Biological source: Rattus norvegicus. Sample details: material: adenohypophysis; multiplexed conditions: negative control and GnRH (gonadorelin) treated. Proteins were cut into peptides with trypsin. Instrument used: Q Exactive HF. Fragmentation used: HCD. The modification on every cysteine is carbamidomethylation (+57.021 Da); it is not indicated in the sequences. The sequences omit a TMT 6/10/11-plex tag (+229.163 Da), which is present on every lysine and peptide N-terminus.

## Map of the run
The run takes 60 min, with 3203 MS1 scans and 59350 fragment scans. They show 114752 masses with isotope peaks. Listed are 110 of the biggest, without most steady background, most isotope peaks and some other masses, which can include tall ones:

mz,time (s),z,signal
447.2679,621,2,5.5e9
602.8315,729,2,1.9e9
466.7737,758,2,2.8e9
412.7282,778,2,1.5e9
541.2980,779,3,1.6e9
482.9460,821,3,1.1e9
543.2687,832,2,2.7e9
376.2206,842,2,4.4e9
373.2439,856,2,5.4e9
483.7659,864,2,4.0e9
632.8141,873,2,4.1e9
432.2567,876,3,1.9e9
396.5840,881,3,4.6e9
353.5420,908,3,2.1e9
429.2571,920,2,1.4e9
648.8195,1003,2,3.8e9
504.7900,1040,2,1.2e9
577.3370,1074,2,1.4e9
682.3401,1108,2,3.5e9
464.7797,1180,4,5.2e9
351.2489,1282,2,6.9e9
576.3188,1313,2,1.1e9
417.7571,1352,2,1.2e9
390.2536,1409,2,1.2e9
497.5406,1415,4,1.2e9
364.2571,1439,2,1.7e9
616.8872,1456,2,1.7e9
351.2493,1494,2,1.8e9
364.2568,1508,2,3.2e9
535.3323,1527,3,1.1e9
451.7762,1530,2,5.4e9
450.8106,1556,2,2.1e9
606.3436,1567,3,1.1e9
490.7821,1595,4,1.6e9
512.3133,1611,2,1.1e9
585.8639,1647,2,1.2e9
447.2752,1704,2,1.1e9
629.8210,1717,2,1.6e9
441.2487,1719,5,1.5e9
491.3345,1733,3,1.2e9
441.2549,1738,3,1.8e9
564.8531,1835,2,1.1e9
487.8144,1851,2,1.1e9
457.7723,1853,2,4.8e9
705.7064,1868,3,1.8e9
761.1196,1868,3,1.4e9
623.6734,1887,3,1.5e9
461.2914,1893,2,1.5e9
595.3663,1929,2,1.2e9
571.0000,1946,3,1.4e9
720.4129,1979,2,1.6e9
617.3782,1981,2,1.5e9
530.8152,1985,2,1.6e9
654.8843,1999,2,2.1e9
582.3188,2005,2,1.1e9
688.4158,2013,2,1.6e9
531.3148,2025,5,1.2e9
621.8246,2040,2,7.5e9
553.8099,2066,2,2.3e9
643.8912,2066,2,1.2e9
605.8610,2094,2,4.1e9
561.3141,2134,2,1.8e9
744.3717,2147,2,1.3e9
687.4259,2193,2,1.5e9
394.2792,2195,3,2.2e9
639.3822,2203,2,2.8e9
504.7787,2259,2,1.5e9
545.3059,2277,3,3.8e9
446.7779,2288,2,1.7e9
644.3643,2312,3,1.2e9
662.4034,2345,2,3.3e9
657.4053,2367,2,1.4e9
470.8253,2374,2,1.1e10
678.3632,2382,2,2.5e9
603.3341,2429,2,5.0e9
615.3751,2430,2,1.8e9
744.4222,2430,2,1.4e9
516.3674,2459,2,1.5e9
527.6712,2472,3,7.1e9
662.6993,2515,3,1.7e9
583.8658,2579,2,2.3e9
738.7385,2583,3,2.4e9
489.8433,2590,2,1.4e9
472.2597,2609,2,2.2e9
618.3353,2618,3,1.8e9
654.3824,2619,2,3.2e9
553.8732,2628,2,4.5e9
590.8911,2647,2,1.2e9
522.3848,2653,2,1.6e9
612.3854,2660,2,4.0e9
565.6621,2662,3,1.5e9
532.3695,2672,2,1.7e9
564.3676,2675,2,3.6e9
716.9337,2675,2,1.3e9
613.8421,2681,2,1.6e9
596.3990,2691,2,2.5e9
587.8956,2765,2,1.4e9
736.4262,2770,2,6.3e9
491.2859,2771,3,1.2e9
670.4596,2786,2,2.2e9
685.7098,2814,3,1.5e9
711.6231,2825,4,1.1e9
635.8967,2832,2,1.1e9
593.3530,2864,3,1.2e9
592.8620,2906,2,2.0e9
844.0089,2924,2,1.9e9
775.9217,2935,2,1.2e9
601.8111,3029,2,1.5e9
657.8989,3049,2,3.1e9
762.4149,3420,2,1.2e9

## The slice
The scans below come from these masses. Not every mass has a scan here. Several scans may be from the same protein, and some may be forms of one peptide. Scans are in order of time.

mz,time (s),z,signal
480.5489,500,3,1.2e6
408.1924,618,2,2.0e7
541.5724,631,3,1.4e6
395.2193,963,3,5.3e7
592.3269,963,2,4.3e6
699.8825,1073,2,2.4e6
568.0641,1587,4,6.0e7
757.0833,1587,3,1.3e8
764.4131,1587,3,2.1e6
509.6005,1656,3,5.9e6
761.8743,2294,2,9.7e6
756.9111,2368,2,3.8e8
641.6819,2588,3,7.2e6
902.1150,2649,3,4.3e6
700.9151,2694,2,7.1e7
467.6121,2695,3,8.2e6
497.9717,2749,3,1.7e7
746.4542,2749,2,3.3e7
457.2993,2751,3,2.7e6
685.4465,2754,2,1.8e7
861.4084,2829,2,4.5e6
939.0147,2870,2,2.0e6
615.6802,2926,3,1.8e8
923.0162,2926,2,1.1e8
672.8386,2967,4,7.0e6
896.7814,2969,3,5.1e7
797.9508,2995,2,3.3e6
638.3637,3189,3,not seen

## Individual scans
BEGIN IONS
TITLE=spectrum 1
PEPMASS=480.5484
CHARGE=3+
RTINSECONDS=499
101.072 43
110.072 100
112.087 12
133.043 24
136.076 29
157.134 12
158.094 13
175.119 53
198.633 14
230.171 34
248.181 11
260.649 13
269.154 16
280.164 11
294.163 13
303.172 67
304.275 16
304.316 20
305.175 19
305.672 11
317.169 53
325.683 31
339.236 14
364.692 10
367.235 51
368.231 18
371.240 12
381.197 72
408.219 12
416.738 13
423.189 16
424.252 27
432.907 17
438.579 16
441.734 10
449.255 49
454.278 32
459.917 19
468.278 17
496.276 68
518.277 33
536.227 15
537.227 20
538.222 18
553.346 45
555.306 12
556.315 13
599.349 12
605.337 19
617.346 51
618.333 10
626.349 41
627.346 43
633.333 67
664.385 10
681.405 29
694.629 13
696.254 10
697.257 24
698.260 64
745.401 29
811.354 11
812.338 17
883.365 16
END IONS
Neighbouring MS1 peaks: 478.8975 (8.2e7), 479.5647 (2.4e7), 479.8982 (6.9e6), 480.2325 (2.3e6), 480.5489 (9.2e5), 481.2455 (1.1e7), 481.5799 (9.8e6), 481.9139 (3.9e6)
What each peak is: nothing assigned
Rank 1: not identified

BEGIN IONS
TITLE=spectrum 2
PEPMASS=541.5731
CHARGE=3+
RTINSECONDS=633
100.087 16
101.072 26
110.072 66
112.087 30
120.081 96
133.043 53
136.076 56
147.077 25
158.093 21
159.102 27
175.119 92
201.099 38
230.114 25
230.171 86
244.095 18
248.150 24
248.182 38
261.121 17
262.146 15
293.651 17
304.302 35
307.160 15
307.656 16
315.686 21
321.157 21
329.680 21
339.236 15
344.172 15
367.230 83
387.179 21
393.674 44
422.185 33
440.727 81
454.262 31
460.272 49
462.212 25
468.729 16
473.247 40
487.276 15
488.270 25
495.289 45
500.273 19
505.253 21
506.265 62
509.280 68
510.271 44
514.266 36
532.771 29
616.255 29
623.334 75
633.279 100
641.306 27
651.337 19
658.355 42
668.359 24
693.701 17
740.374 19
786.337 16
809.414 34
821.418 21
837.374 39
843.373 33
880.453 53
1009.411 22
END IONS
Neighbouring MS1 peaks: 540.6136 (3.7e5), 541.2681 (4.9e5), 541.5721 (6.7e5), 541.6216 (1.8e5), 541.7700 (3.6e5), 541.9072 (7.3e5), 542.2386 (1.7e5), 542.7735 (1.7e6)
What each peak is: nothing assigned
Rank 1: none found

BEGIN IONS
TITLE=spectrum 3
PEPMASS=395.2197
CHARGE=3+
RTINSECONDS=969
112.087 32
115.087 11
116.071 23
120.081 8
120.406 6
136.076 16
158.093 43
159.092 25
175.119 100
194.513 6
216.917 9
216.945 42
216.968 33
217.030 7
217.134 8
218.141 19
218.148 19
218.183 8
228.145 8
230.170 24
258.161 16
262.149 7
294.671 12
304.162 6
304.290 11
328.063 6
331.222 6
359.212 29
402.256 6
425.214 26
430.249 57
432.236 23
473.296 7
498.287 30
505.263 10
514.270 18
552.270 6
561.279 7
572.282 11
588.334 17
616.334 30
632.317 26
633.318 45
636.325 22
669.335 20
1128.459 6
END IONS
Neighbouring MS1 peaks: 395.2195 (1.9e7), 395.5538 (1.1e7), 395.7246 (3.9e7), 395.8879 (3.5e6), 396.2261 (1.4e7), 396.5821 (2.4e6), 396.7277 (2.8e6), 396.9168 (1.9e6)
What each peak is:
  175.119 y1+ +R
  262.149 y2+ +S
  425.214 y3+ +Y
  572.282 y4+ +F
  669.335 y5+ +P
  359.212 b1+ +E
  258.161 b2++ +R
  505.263 b6++
  158.093 y1-NH3+
  498.287 b2-NH3+
  331.222 a1+
  112.087 imm. R-NH3
  120.081 imm. F
  136.076 imm. Y
  230.170 tag ion
Rank 1: ERPFYSR
How sure: good, 95%
Other possibilities: none found
Source protein: Nucleoside diphosphate kinase (Nme3, A6HCY6)

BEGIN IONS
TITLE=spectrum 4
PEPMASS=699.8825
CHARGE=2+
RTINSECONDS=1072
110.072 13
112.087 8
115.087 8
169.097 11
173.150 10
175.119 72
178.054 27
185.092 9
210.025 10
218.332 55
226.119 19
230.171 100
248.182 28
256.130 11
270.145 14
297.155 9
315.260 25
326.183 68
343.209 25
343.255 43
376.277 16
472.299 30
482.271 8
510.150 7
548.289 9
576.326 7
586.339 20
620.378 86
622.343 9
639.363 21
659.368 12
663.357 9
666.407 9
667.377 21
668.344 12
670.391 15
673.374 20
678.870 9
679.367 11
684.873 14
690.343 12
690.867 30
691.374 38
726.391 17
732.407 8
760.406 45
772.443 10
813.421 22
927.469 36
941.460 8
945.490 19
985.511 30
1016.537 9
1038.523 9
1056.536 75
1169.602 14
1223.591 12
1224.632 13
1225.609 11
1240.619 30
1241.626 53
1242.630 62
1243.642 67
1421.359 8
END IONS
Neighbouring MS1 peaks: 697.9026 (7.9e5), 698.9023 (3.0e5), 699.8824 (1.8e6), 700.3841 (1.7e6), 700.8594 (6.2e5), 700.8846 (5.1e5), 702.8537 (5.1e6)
What each peak is:
  175.119 y1+ +R
  343.209 y3+ +PA
  639.363 y6+ +PQA
  726.391 y7+ +S
  813.421 y8+ +S
  927.469 y9+ +N
  343.255 b1+ +L
  472.299 b2+ +E
  586.339 b3+ +N
  673.374 b4+ +S
  760.406 b5+ +S
  985.511 b7+ +PQ
  1056.536 b8+ +A
  1224.632 b10+ +PA
  326.183 y3-NH3+
  622.343 y6-NH3+
  315.260 a1+
  732.407 a5+
  690.867 p-H2O++
  691.374 p-NH3++
  169.097 int. AP
  185.092 int. SP
  226.119 int. PQ
  297.155 int. PQA
  112.087 imm. R-NH3
  230.171 tag ion
Rank 1: LENSSPQAPAR
How sure: firm, 99%
Other possibilities: none found
Source protein: ProSAAS (Pcsk1n, Q9QXU9)

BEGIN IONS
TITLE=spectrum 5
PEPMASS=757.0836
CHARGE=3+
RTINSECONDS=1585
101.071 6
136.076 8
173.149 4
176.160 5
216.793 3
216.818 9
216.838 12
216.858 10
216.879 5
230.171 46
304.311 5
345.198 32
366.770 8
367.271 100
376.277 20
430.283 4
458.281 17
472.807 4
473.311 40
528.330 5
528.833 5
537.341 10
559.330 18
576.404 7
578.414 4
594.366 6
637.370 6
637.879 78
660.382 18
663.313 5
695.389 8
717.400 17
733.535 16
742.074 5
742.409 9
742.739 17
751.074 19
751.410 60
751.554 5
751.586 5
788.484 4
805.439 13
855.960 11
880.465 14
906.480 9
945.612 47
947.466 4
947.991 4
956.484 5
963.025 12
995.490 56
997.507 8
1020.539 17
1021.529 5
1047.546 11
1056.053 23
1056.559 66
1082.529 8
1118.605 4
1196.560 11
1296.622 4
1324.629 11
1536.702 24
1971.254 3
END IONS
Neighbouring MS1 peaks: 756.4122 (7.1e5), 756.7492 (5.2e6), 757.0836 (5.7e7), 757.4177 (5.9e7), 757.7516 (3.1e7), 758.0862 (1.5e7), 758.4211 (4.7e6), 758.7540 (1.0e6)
What each peak is:
  376.277 y1+ +K
  733.535 y2+ +K
  367.271 y2++
  945.612 y4+ +PD
  473.311 y4++
  537.341 y5++ +Q
  594.366 y6++ +N
  637.879 y7++ +S
  695.389 y8++ +D
  805.439 y10++ +GY
  855.960 y11++ +T
  906.480 y12++ +T
  963.025 y13++ +L
  345.198 b1+ +D
  458.281 b2+ +L
  559.330 b3+ +T
  660.382 b4+ +T
  717.400 b5+ +G
  880.465 b6+ +Y
  995.490 b7+ +D
  1082.529 b8+ +S
  1196.560 b9+ +N
  1324.629 b10+ +Q
  1536.702 b12+ +PD
  528.330 y5-H2O++
  528.833 y5-NH3++
  430.283 a2+
  1296.622 a10+
  751.074 p-H2O+++
  751.410 p-NH3+++
  101.071 imm. Q
  136.076 imm. Y
  230.171 tag ion
Rank 1: DLTTGYDSNQPDKK
How sure: firm, 99%
Other possibilities: none found
Source protein: Phosphoglucomutase 2 (Pgm2, F7FLB2)

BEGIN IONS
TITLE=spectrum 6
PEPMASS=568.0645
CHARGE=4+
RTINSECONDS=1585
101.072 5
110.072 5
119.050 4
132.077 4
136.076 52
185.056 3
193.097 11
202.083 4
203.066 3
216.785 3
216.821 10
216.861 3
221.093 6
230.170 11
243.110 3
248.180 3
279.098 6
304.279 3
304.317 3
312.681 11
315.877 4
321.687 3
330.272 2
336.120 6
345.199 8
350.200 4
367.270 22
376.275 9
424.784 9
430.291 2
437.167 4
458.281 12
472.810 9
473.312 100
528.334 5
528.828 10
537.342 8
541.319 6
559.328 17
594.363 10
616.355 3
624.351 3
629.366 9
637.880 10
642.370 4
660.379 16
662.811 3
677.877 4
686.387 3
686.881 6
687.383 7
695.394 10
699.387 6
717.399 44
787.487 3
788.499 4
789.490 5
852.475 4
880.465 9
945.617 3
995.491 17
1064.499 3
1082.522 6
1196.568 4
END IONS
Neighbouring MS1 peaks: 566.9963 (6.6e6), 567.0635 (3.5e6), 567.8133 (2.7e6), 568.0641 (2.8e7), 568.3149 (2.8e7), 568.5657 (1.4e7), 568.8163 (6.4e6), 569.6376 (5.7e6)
Same neutral mass as scan 5, at another charge and at about the same time. Shared peaks include scan 5's y1+, y2++, y4+, y4++, y5++, y6++, y7++ and y8++.
What each peak is:
  376.275 y1+ +K
  367.270 y2++ +K
  424.784 y3++ +D
  945.617 y4+ +P
  473.312 y4++
  315.877 y4+++
  537.342 y5++ +Q
  594.363 y6++ +N
  637.880 y7++ +S
  695.394 y8++ +D
  345.199 b1+ +D
  458.281 b2+ +L
  559.328 b3+ +T
  660.379 b4+ +T
  717.399 b5+ +G
  880.465 b6+ +Y
  995.491 b7+ +D
  1082.522 b8+ +S
  1196.568 b9+ +N
  528.334 y5-H2O++
  528.828 y5-NH3++
  629.366 y7-NH3++
  686.387 y8-H2O++
  686.881 y8-NH3++
  541.319 b3-H2O+
  642.370 b4-H2O+
  699.387 b5-H2O+
  430.291 a2+
  185.056 int. DS-H2O
  193.097 int. GY-CO
  202.083 int. SN
  203.066 int. DS
  221.093 int. GY
  243.110 int. NQ
  279.098 int. YD
  336.120 int. GYD
  437.167 int. TGYD
  101.072 imm. Q
  136.076 imm. Y
  230.170 tag ion
  687.383 y8-NH3++ isotope
Rank 1: DLTTGYDSNQPDKK
How sure: firm, 99%
Other possibilities: none found
Source protein: Phosphoglucomutase 2 (Pgm2, F7FLB2)

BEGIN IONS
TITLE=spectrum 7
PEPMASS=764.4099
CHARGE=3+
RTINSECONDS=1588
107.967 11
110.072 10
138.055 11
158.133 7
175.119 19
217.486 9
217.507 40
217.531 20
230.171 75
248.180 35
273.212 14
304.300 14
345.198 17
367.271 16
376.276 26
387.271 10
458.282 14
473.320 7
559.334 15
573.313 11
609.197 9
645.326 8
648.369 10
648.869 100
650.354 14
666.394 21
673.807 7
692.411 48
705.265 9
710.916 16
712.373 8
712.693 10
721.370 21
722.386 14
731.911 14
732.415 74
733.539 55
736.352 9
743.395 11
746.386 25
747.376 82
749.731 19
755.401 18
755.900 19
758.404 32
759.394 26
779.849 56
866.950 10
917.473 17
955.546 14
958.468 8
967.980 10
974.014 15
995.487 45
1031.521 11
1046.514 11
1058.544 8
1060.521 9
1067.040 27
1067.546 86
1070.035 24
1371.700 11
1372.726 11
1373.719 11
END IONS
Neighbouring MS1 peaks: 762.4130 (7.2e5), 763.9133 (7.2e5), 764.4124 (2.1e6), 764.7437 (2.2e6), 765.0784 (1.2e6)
What each peak is:
  376.276 y1+ +K
  733.539 y2+ +K
  367.271 y2++
  648.869 y7++
  866.950 y11++
  917.473 y12++ +T
  974.014 y13++ +L
  345.198 b1+ +D
  458.282 b2+ +L
  559.334 b3+ +T
  995.487 b7+
  958.468 b13++
  758.404 p-H2O+++
  230.171 tag ion
Rank 1: DLTTGYDSNQPDKK, carrying a sodium ion in place of a proton (+21.982 Da) at an undetermined site
How sure: tentative, 40%
Other possibilities: none found
Source protein: Phosphoglucomutase 2 (Pgm2, F7FLB2), if the peptide is right

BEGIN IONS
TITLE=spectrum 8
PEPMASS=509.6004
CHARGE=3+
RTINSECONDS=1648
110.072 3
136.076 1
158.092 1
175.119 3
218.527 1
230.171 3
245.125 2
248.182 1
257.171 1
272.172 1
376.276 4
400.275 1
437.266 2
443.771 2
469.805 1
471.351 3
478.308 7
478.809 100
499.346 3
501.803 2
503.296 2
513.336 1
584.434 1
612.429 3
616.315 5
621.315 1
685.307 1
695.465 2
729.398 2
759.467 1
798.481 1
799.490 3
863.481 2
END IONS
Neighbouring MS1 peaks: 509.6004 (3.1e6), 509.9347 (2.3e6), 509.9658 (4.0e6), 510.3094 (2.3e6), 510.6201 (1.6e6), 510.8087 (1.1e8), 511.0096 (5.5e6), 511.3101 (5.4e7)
What each peak is:
  175.119 y1+ +R
  272.172 y2+ +P
  685.307 y5+ +EM(ox)H
  616.315 b4+
  729.398 b5+ +I
  158.092 y1-NH3+
  110.072 imm. H
  230.171 tag ion
Rank 1: SPSDILEM(ox)HPR
How sure: good, 90%
Other possibilities: none found
Source protein: Selenoprotein I (Selenoi, B4F7D7)

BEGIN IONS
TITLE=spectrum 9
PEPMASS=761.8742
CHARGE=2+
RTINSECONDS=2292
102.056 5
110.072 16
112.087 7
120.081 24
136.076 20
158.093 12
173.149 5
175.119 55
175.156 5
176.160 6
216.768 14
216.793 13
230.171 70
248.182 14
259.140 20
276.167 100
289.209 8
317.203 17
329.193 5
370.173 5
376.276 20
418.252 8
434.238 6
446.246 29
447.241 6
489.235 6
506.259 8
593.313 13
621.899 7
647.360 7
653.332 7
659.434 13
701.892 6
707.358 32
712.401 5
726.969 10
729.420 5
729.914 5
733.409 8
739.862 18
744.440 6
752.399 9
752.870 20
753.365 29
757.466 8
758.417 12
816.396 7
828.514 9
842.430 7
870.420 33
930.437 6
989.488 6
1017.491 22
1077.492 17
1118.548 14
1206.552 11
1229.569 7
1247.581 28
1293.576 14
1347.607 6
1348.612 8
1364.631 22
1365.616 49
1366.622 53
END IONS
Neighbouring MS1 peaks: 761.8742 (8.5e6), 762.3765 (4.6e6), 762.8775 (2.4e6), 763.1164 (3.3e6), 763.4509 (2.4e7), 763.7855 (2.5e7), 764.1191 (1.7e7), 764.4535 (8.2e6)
What each peak is:
  175.119 y1+ +R
  276.167 y2+ +T
  506.259 y4+ +TE
  653.332 y5+ +F
  816.396 y6+ +Y
  930.437 y7+ +N
  1077.492 y8+ +F
  1206.552 y9+ +E
  317.203 b1+ +S
  446.246 b2+ +E
  593.313 b3+ +F
  707.358 b4+ +N
  870.420 b5+ +Y
  1017.491 b6+ +F
  1118.548 b7+ +T
  1247.581 b8+ +E
  158.093 y1-NH3+
  259.140 y2-NH3+
  489.235 y4-NH3+
  1229.569 b8-H2O+
  289.209 a1+
  418.252 a2+
  842.430 a5+
  752.870 p-H2O++
  753.365 p-NH3++
  102.056 imm. E
  112.087 imm. R-NH3
  120.081 imm. F
  136.076 imm. Y
  230.171 tag ion
Rank 1: SEFNYFTETR
How sure: firm, 99%
Other possibilities: none found
Source protein: RCG47199 (rCG_47199, A6I0J0)

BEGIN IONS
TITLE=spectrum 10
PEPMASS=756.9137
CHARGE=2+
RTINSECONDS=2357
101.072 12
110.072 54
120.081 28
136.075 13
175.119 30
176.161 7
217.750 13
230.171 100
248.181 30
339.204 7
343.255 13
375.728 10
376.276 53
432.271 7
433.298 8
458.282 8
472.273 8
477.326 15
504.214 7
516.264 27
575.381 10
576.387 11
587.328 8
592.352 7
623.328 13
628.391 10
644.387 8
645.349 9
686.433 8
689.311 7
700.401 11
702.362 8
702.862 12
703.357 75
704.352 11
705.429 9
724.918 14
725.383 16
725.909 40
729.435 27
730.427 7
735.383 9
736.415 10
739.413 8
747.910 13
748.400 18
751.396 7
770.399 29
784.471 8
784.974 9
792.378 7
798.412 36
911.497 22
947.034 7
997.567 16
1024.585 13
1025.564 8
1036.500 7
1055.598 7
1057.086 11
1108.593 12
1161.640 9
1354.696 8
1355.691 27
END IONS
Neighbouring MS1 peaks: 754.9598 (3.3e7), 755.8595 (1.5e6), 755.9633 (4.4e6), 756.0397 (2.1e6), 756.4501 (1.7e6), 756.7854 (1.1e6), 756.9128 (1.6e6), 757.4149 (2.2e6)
What each peak is:
  376.276 y1+ +K
  477.326 y2+ +T
  997.567 y6+
  516.264 b3+ +GND
  792.378 b5+ +FE
  1036.500 b7+ +MI
  747.910 p-H2O++
  748.400 p-NH3++
  120.081 imm. F
  230.171 tag ion
Rank 1: GNDFEMITK
How sure: tentative, 50%
Other possibilities: none found
Source protein: Translocation protein SEC62 (Sec62, Q7TP42), if the peptide is right

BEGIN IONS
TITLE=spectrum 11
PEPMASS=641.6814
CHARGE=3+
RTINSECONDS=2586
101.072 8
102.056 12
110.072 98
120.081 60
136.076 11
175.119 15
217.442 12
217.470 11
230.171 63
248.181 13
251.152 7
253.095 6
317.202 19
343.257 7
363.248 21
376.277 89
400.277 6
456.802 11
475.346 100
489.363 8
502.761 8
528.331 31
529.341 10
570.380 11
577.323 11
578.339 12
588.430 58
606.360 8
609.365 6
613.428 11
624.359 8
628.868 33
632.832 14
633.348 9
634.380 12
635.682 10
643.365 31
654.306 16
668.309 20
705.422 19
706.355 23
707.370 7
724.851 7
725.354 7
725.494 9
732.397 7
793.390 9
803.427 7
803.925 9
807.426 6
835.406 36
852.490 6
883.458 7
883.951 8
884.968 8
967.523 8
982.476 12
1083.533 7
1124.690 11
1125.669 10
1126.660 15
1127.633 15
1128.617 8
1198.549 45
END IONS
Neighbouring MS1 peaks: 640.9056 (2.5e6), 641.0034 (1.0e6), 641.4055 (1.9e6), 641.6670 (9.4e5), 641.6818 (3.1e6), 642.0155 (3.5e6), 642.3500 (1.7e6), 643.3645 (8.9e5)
What each peak is:
  376.277 y1+ +K
  475.346 y2+ +V
  588.430 y3+ +L
  725.494 y4+ +H
  363.248 y4++
  803.925 y11++
  317.202 b1+ +S
  577.323 b3+ +PY
  835.406 b5+ +Q(deam)E
  982.476 b6+ +F
  1083.533 b7+ +T
  1198.549 b8+ +D
  668.309 b9++ +H
  724.851 b10++ +L
  635.682 p-H2O+++
  251.152 int. HL
  253.095 int. DH
  102.056 imm. E
  110.072 imm. H
  120.081 imm. F
  136.076 imm. Y
  230.171 tag ion
  725.354 b10++ isotope
Rank 1: SPYQ(deam)EFTDHLVK
How sure: firm, 99%
Other possibilities: none found
Source protein: Small ribosomal subunit protein uS5 (Rps2, P27952)

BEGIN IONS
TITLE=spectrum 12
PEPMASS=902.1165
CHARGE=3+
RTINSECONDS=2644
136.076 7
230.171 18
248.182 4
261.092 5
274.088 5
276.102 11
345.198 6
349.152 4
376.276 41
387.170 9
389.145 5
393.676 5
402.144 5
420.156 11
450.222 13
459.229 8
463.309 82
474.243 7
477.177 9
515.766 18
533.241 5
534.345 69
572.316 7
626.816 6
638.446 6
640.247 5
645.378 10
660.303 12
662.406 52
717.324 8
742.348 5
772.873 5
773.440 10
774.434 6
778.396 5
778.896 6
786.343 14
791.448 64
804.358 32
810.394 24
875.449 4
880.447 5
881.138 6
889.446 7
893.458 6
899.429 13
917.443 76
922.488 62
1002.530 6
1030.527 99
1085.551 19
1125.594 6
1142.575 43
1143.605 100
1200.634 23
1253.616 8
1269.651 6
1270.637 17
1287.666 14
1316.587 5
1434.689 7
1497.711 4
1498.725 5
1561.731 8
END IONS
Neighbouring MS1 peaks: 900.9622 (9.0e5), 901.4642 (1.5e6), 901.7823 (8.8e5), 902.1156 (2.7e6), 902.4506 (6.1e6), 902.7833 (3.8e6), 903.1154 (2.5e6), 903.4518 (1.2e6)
What each peak is:
  376.276 y1+ +K
  463.309 y2+ +S
  534.345 y3+ +A
  662.406 y4+ +Q
  791.448 y5+ +E
  922.488 y6+ +M
  1085.551 y7+ +Y
  1142.575 y8+ +G
  1270.637 y9+ +Q
  1561.731 y12+ +GSM(ox)
  345.198 b1+ +D
  474.243 b2+ +E
  660.303 b4+ +GE
  717.324 b5+ +G
  804.358 b6+ +S
  917.443 b7+ +L
  1030.527 b8+ +L
  1143.605 b9+ +L
  1200.634 b10+ +G
  1287.666 b11+ +S
  1434.689 b12+ +M(ox)
  645.378 y4-NH3+
  773.440 y5-H2O+
  1253.616 y9-NH3+
  626.816 y9-H2O++
  786.343 b6-H2O+
  899.429 b7-H2O+
  1125.594 b9-H2O+
  1269.651 b11-H2O+
  889.446 a7+
  1002.530 a8+
  261.092 int. ME
  276.102 int. M(ox)Q
  349.152 int. QGY
  420.156 int. GSM(ox)Q
  136.076 imm. Y
  230.171 tag ion
Rank 1: DEGEGSLLLGSM(ox)QGYMEQASK
How sure: firm, 99%
Other possibilities: none found
Source protein: Apolipoprotein C-III (Apoc3, P06759)

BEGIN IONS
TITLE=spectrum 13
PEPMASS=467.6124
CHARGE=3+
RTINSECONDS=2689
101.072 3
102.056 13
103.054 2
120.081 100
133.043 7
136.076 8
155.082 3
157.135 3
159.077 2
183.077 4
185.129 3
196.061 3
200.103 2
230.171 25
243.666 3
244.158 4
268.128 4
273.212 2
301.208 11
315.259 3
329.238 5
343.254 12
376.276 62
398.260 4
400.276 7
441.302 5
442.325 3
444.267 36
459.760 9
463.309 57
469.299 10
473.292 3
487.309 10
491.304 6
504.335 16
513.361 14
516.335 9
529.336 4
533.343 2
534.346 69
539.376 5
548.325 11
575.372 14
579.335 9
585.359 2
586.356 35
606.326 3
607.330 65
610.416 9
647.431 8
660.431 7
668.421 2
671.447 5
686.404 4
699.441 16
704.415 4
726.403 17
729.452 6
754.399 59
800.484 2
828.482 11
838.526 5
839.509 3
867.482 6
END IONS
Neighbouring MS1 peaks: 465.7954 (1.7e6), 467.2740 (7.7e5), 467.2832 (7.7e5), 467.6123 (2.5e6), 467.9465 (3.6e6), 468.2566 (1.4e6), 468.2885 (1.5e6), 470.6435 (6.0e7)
What each peak is:
  376.276 y1+ +K
  463.309 y2+ +S
  534.346 y3+ +A
  647.431 y4+ +I
  329.238 b1+ +V
  444.267 b2+ +D
  607.330 b3+ +Y
  754.399 b4+ +F
  867.482 b5+ +I
  516.335 y3-H2O+
  579.335 a3+
  726.403 a4+
  157.135 int. IA-CO
  159.077 int. AS
  185.129 int. IA
  120.081 imm. F
  136.076 imm. Y
  230.171 tag ion
Rank 1: VDYFIASK
How sure: firm, 99%
Other possibilities: none found
Source protein: Translocation protein SEC62 (Sec62, Q7TP42)

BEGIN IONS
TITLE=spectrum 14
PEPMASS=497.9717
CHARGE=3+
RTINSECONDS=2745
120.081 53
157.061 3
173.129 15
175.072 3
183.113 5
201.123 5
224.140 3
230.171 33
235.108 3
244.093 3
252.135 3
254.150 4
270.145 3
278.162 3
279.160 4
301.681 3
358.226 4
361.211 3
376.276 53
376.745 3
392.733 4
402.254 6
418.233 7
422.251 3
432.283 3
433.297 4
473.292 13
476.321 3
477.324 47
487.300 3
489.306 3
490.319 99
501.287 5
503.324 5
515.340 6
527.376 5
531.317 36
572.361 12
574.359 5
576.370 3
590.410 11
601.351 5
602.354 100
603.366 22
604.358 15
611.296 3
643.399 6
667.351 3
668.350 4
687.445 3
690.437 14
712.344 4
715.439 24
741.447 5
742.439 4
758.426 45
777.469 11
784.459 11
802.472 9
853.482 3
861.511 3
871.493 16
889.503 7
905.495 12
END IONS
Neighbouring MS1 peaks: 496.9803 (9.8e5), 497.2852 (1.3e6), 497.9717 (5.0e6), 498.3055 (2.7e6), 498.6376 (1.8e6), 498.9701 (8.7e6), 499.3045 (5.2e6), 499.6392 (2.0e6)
What each peak is:
  376.276 y1+ +K
  490.319 y2+ +N
  690.437 y4+ +SL
  777.469 y5+ +S
  361.211 b1+ +M
  418.233 b2+ +G
  531.317 b3+ +L
  602.354 b4+ +A
  715.439 b5+ +L
  802.472 b6+ +S
  889.503 b7+ +S
  473.292 y2-NH3+
  784.459 b6-H2O+
  871.493 b7-H2O+
  503.324 a3+
  574.359 a4+
  687.445 a5+
  861.511 a7+
  157.061 int. SS-H2O
  173.129 int. LS-CO
  175.072 int. SS
  183.113 int. LS-H2O
  201.123 int. LS
  230.171 tag ion
Rank 1: MGLALSSLNK
How sure: firm, 99%
Other possibilities: none found
Source protein: Small glutamine-rich tetratricopeptide repeat-containing protein alpha (Sgta, O70593)

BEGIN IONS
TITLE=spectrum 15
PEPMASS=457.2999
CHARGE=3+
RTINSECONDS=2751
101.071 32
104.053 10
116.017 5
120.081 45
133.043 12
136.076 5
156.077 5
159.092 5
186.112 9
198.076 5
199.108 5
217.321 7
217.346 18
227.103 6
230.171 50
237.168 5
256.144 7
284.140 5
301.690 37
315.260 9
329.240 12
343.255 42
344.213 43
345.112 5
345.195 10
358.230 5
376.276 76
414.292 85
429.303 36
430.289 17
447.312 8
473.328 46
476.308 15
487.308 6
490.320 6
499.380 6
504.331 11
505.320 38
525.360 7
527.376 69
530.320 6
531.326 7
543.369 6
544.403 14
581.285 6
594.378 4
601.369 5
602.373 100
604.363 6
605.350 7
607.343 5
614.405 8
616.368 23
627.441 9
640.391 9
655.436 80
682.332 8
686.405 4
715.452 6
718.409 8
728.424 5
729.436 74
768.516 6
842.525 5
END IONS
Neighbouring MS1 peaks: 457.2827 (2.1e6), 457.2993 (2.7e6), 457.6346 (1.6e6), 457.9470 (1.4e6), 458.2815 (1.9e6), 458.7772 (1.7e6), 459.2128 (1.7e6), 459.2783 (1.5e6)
What each peak is:
  376.276 y1+ +K
  505.320 y2+ +E
  602.373 y3+ +P
  301.690 y3++
  715.452 y4+ +L
  358.230 y4++
  343.255 b1+ +L
  414.292 b2+ +A
  527.376 b3+ +I
  655.436 b4+ +Q
  768.516 b5+ +L
  487.308 y2-H2O+
  315.260 a1+
  499.380 a3+
  627.441 a4+
  199.108 int. PE-CO
  227.103 int. PE
  101.071 imm. Q
  230.171 tag ion
Rank 1: LAIQLPEK
How sure: firm, 99%
Other possibilities: none found
Source protein: Intraflagellar transport protein 122 homolog (Ift122, A0ABK0LHF1)

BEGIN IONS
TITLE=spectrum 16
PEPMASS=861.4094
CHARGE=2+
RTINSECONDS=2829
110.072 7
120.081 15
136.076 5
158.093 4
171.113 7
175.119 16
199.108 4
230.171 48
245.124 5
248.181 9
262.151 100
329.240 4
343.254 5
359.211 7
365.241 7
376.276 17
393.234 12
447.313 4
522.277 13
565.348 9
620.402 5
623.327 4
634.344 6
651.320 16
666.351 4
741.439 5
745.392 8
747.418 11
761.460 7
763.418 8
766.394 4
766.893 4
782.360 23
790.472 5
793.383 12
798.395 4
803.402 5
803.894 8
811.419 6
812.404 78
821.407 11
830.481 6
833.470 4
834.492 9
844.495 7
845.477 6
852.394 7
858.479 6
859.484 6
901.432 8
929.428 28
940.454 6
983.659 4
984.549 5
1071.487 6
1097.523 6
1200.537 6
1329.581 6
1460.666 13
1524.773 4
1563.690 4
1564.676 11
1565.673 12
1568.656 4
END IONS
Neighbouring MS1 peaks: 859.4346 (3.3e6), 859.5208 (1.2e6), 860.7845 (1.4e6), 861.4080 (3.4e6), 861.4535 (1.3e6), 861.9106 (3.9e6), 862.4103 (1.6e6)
What each peak is:
  175.119 y1+ +R
  262.151 y2+ +S
  793.383 y7+
  940.454 y8+ +F
  1071.487 y9+ +M
  1200.537 y10+ +E
  1329.581 y11+ +E
  393.234 b1+ +Y
  522.277 b2+ +E
  651.320 b3+ +E
  782.360 b4+ +M
  929.428 b5+ +F
  1097.523 b7+ +PA
  1460.666 b10+ +FTD
  158.093 y1-NH3+
  245.124 y2-NH3+
  365.241 a1+
  623.327 a3+
  901.432 a5+
  852.394 p-H2O++
  120.081 imm. F
  136.076 imm. Y
  230.171 tag ion
Rank 1: YEEMFPAFTDSR
How sure: firm, 99%
Other possibilities: none found
Source protein: Beta-soluble NSF attachment protein (Napb, P85969)

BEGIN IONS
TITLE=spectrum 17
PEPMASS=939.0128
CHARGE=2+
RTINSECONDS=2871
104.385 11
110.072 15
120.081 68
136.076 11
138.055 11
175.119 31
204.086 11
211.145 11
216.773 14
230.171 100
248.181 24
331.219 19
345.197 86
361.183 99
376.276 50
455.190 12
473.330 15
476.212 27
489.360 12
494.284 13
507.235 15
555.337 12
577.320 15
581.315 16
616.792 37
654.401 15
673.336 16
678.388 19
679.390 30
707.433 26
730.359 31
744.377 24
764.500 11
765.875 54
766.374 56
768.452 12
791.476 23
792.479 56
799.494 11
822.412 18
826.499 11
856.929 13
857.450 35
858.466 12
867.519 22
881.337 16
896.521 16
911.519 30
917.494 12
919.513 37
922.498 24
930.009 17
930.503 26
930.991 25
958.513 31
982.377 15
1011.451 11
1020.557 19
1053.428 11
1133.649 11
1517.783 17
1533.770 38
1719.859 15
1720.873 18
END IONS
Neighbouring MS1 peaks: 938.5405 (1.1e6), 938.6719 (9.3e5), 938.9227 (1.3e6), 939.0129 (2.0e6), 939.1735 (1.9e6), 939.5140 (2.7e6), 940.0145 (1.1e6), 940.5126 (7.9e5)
What each peak is:
  376.276 y1+ +K
  707.433 y3+ +LW(diox)
  919.513 y5+ +PD
  1020.557 y6+ +T
  1133.649 y7+ +L
  331.219 b1+ +T
  494.284 b2+ +Y
  581.315 b3+ +S
  744.377 b4+ +Y
  857.450 b5+ +L
  958.513 b6+ +T
  577.320 y2-NH3+
  930.009 p-H2O++
  930.503 p-NH3++
  136.076 imm. Y
  230.171 tag ion
Rank 1: TYSYLTPDLW(diox)K
How sure: good, 90%
Other possibilities: none found
Source protein: Small ribosomal subunit protein uS5 (Rps2, P27952)

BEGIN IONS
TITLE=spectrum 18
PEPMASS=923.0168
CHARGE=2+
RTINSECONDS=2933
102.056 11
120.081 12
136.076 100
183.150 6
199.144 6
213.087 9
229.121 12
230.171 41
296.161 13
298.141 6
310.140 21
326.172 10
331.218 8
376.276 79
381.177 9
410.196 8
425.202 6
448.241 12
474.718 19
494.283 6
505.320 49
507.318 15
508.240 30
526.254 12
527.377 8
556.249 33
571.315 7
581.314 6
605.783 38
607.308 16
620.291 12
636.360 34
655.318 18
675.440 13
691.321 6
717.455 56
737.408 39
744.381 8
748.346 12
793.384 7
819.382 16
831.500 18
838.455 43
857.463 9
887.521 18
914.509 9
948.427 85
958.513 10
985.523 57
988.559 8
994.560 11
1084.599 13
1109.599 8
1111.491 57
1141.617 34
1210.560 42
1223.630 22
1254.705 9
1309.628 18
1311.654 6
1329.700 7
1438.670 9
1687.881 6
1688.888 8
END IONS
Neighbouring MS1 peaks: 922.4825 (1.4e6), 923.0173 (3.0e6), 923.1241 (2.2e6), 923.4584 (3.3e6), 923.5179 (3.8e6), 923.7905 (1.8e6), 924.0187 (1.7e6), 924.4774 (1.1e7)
Compared with scan 17, the neutral mass is about 31.99 Da lighter. The peaks in common include that scan's b1+, b2+, b3+, b4+, b5+, b6+ and y1+. Shifted by that mass: that scan's y3+ to 675.440, y5+ to 887.521.
What each peak is:
  376.276 y1+ +K
  675.440 y3+ +LW
  887.521 y5+ +PD
  331.218 b1+ +T
  494.283 b2+ +Y
  581.314 b3+ +S
  744.381 b4+ +Y
  857.463 b5+ +L
  958.513 b6+ +T
  914.509 p-NH3++
  326.172 int. PDL
  136.076 imm. Y
  230.171 tag ion
Rank 1: TYSYLTPDLWK
How sure: firm, 99%
Other possibilities: none found
Source protein: Small ribosomal subunit protein uS5 (Rps2, P27952)

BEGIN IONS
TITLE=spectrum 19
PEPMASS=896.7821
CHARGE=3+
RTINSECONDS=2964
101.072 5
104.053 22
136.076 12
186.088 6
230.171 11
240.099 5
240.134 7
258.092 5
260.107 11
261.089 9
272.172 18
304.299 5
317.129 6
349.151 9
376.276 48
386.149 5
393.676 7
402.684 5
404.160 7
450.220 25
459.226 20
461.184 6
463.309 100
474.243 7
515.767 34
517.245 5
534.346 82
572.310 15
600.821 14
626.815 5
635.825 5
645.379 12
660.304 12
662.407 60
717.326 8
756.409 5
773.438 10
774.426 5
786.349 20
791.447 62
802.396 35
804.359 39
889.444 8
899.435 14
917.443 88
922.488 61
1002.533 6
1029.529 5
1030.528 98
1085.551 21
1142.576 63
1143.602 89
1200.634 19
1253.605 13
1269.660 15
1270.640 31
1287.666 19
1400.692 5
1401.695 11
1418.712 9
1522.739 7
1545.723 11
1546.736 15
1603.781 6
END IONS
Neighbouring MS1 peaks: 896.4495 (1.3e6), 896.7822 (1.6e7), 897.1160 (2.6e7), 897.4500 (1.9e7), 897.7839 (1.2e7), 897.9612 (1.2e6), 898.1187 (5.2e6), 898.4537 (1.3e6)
Relative to scan 12, this peptide measures about 16.00 Da lighter. The peaks in common include scan 12's y2+, y3+, y4+, y5+, y6+, y7+, y8+ and y9+. Shifted by that mass: scan 12's b12+ to 1418.712, y12+ to 1545.723.
What each peak is:
  376.276 y1+ +K
  463.309 y2+ +S
  534.346 y3+ +A
  662.407 y4+ +Q
  791.447 y5+ +E
  922.488 y6+ +M
  1085.551 y7+ +Y
  1142.576 y8+ +G
  1270.640 y9+ +Q
  635.825 y9++
  1545.723 y12+ +GSM
  474.243 b2+ +DE
  660.304 b4+ +GE
  717.326 b5+ +G
  804.359 b6+ +S
  917.443 b7+ +L
  1030.528 b8+ +L
  1143.602 b9+ +L
  1200.634 b10+ +G
  1287.666 b11+ +S
  1418.712 b12+ +M
  1603.781 b14+ +QG
  645.379 y4-NH3+
  773.438 y5-H2O+
  774.426 y5-NH3+
  1253.605 y9-NH3+
  626.815 y9-H2O++
  786.349 b6-H2O+
  899.435 b7-H2O+
  1269.660 b11-H2O+
  1400.692 b12-H2O+
  889.444 a7+
  1002.533 a8+
  186.088 int. QG
  260.107 int. MQ
  261.089 int. ME
  317.129 int. MQG
  349.151 int. QGY
  404.160 int. GSMQ
  101.072 imm. Q
  104.053 imm. M
  136.076 imm. Y
  230.171 tag ion
  1546.736 y12+ isotope
Rank 1: DEGEGSLLLGSMQGYMEQASK
How sure: firm, 99%
Other possibilities: none found
Source protein: Apolipoprotein C-III (Apoc3, P06759)

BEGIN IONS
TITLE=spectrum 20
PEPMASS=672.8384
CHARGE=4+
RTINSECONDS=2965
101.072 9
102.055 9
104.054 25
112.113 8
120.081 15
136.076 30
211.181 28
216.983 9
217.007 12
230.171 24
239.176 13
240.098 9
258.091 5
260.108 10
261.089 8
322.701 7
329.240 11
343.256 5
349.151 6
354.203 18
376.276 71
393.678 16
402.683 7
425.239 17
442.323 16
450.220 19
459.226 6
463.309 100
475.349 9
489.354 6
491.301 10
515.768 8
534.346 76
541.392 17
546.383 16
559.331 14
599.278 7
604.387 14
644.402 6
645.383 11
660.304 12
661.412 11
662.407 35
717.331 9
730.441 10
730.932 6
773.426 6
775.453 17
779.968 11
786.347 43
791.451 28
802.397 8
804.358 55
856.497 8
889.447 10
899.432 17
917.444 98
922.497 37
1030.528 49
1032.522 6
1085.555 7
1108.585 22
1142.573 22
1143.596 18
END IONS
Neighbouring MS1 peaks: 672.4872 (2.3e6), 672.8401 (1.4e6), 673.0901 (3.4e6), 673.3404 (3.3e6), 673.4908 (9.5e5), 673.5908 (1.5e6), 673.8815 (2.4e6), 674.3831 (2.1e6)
The same neutral mass as scan 19, at another charge and at about the same time. Recurring here: that scan's y1+, y2+, y3+, y4+, y5+, y6+, y7+ and y8+.
What each peak is:
  376.276 y1+ +K
  463.309 y2+ +S
  534.346 y3+ +A
  662.407 y4+ +Q
  791.451 y5+ +E
  922.497 y6+ +M
  1085.555 y7+ +Y
  1142.573 y8+ +G
  660.304 b4+
  717.331 b5+ +G
  804.358 b6+ +S
  917.444 b7+ +L
  1030.528 b8+ +L
  644.402 y4-H2O+
  645.383 y4-NH3+
  322.701 y4-H2O++
  786.347 b6-H2O+
  899.432 b7-H2O+
  889.447 a7+
  260.108 int. MQ
  261.089 int. ME
  349.151 int. QGY
  101.072 imm. Q
  102.055 imm. E
  104.054 imm. M
  136.076 imm. Y
  230.171 tag ion
Rank 1: DEGEGSLLLGSMQGYMEQASK
How sure: firm, 99%
Other possibilities: none found
Source protein: Apolipoprotein C-III (Apoc3, P06759)

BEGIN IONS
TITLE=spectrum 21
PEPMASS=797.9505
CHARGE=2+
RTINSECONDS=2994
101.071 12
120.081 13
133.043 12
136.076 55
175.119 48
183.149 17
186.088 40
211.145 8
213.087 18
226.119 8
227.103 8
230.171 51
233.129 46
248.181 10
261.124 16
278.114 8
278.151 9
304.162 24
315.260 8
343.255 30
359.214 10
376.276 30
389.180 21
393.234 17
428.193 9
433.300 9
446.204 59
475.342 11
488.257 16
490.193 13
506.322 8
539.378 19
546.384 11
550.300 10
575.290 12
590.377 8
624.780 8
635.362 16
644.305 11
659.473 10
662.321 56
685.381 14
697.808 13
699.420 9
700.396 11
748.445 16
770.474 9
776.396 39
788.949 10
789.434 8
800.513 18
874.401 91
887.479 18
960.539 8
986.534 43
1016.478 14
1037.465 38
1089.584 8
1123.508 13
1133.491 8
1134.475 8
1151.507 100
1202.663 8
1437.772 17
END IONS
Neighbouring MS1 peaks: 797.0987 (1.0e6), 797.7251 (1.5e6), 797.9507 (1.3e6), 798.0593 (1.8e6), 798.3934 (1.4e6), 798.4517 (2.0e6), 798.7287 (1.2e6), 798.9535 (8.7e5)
What each peak is:
  175.119 y1+ +R
  304.162 y2+ +E
  960.539 y8+
  1089.584 y9+ +E
  1202.663 y10+ +L
  393.234 b1+ +Y
  506.322 b2+ +L
  635.362 b3+ +E
  748.445 b4+ +L
  788.949 p-H2O++
  789.434 p-NH3++
  136.076 imm. Y
  230.171 tag ion
Rank 1: YLELISTIEER
How sure: firm, 99%
Other possibilities: none found
Source protein: Intraflagellar transport protein 122 homolog (Ift122, A0ABK0LHF1)

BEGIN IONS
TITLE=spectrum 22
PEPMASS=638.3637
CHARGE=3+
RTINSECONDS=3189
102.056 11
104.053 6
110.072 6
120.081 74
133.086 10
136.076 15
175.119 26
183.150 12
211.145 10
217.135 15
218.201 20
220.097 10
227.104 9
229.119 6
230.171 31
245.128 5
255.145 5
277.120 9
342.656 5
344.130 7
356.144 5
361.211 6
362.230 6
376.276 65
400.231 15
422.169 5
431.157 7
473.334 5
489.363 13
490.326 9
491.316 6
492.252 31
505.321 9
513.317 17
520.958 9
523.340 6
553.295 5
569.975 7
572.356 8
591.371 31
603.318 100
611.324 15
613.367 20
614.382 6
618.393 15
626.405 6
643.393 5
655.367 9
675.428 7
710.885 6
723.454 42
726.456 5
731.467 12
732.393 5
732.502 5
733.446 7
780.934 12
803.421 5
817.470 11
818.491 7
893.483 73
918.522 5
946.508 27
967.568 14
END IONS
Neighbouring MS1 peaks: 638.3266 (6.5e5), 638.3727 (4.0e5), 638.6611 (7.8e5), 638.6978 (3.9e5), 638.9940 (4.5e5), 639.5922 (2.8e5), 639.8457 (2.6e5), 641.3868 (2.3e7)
What each peak is:
  175.119 y1+ +R
  400.231 y4+ +GAP
  513.317 y5+ +L
  626.405 y6+ +L
  723.454 y7+ +P
  362.230 y7++
  967.568 y9+ +PF
  490.326 b2+ +FL
  591.371 b3+ +T
  817.470 b5+ +PE
  946.508 b6+ +E
  255.145 y2-NH3+
  356.144 int. PEE
  102.056 imm. E
  120.081 imm. F
  230.171 tag ion
Rank 1: FLTPEEPFPLLGAPR
How sure: firm, 99%
Other possibilities: none found
Source protein: RCG56855 (Fam199x, A6KNV7)

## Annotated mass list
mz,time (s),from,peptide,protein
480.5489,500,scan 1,unassigned,-
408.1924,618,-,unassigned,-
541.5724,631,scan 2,unassigned,-
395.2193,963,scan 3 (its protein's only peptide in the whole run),ERPFYSR,Nme3 (rests on one peptide)
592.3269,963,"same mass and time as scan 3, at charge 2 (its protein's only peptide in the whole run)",ERPFYSR,Nme3 (rests on one peptide)
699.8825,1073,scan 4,LENSSPQAPAR,Pcsk1n
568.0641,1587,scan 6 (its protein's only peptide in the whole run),DLTTGYDSNQPDKK,Pgm2 (rests on one peptide)
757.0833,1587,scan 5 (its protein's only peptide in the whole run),DLTTGYDSNQPDKK,Pgm2 (rests on one peptide)
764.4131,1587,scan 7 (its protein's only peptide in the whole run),"DLTTGYDSNQPDKK plus a sodium ion in place of a proton (+21.982 Da), site not determined (only a guess)","Pgm2, if the peptide is right (rests on one peptide)"
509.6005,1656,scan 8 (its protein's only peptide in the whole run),SPSDILEM(ox)HPR,Selenoi (rests on one peptide)
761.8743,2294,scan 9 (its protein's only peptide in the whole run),SEFNYFTETR,RCG47199 (A6I0J0) (rests on one peptide)
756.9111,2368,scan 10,GNDFEMITK (only a guess),"Sec62, if the peptide is right"
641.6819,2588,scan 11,SPYQ(deam)EFTDHLVK,Rps2
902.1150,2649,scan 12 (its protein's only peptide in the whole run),DEGEGSLLLGSM(ox)QGYMEQASK,Apoc3 (rests on one peptide)
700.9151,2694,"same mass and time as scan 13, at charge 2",VDYFIASK,Sec62
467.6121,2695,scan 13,VDYFIASK,Sec62
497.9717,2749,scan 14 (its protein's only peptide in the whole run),MGLALSSLNK,Sgta (rests on one peptide)
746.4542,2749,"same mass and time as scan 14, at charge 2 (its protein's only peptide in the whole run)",MGLALSSLNK,Sgta (rests on one peptide)
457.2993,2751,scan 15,LAIQLPEK,Ift122
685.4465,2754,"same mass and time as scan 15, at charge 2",LAIQLPEK,Ift122
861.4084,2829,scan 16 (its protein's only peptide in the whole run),YEEMFPAFTDSR,Napb (rests on one peptide)
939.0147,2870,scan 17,TYSYLTPDLW(diox)K,Rps2
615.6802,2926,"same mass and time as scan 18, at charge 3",TYSYLTPDLWK,Rps2
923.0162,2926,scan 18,TYSYLTPDLWK,Rps2
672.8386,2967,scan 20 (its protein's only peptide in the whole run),DEGEGSLLLGSMQGYMEQASK,Apoc3 (rests on one peptide)
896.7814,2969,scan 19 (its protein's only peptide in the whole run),DEGEGSLLLGSMQGYMEQASK,Apoc3 (rests on one peptide)
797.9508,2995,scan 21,YLELISTIEER,Ift122
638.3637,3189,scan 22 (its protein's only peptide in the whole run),FLTPEEPFPLLGAPR,Fam199x (rests on one peptide)

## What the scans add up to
- Scans 11, 17 and 18: 2 peptides of Small ribosomal subunit protein uS5 (Rps2, P27952). These scans cover residues 247-257 and 264-275 of its 293 residues.
- Scans 15 and 21: 2 peptides of Intraflagellar transport protein 122 homolog (Ift122, A0ABK0LHF1). These scans cover residues 412-419 and 685-695 of its 1252 residues.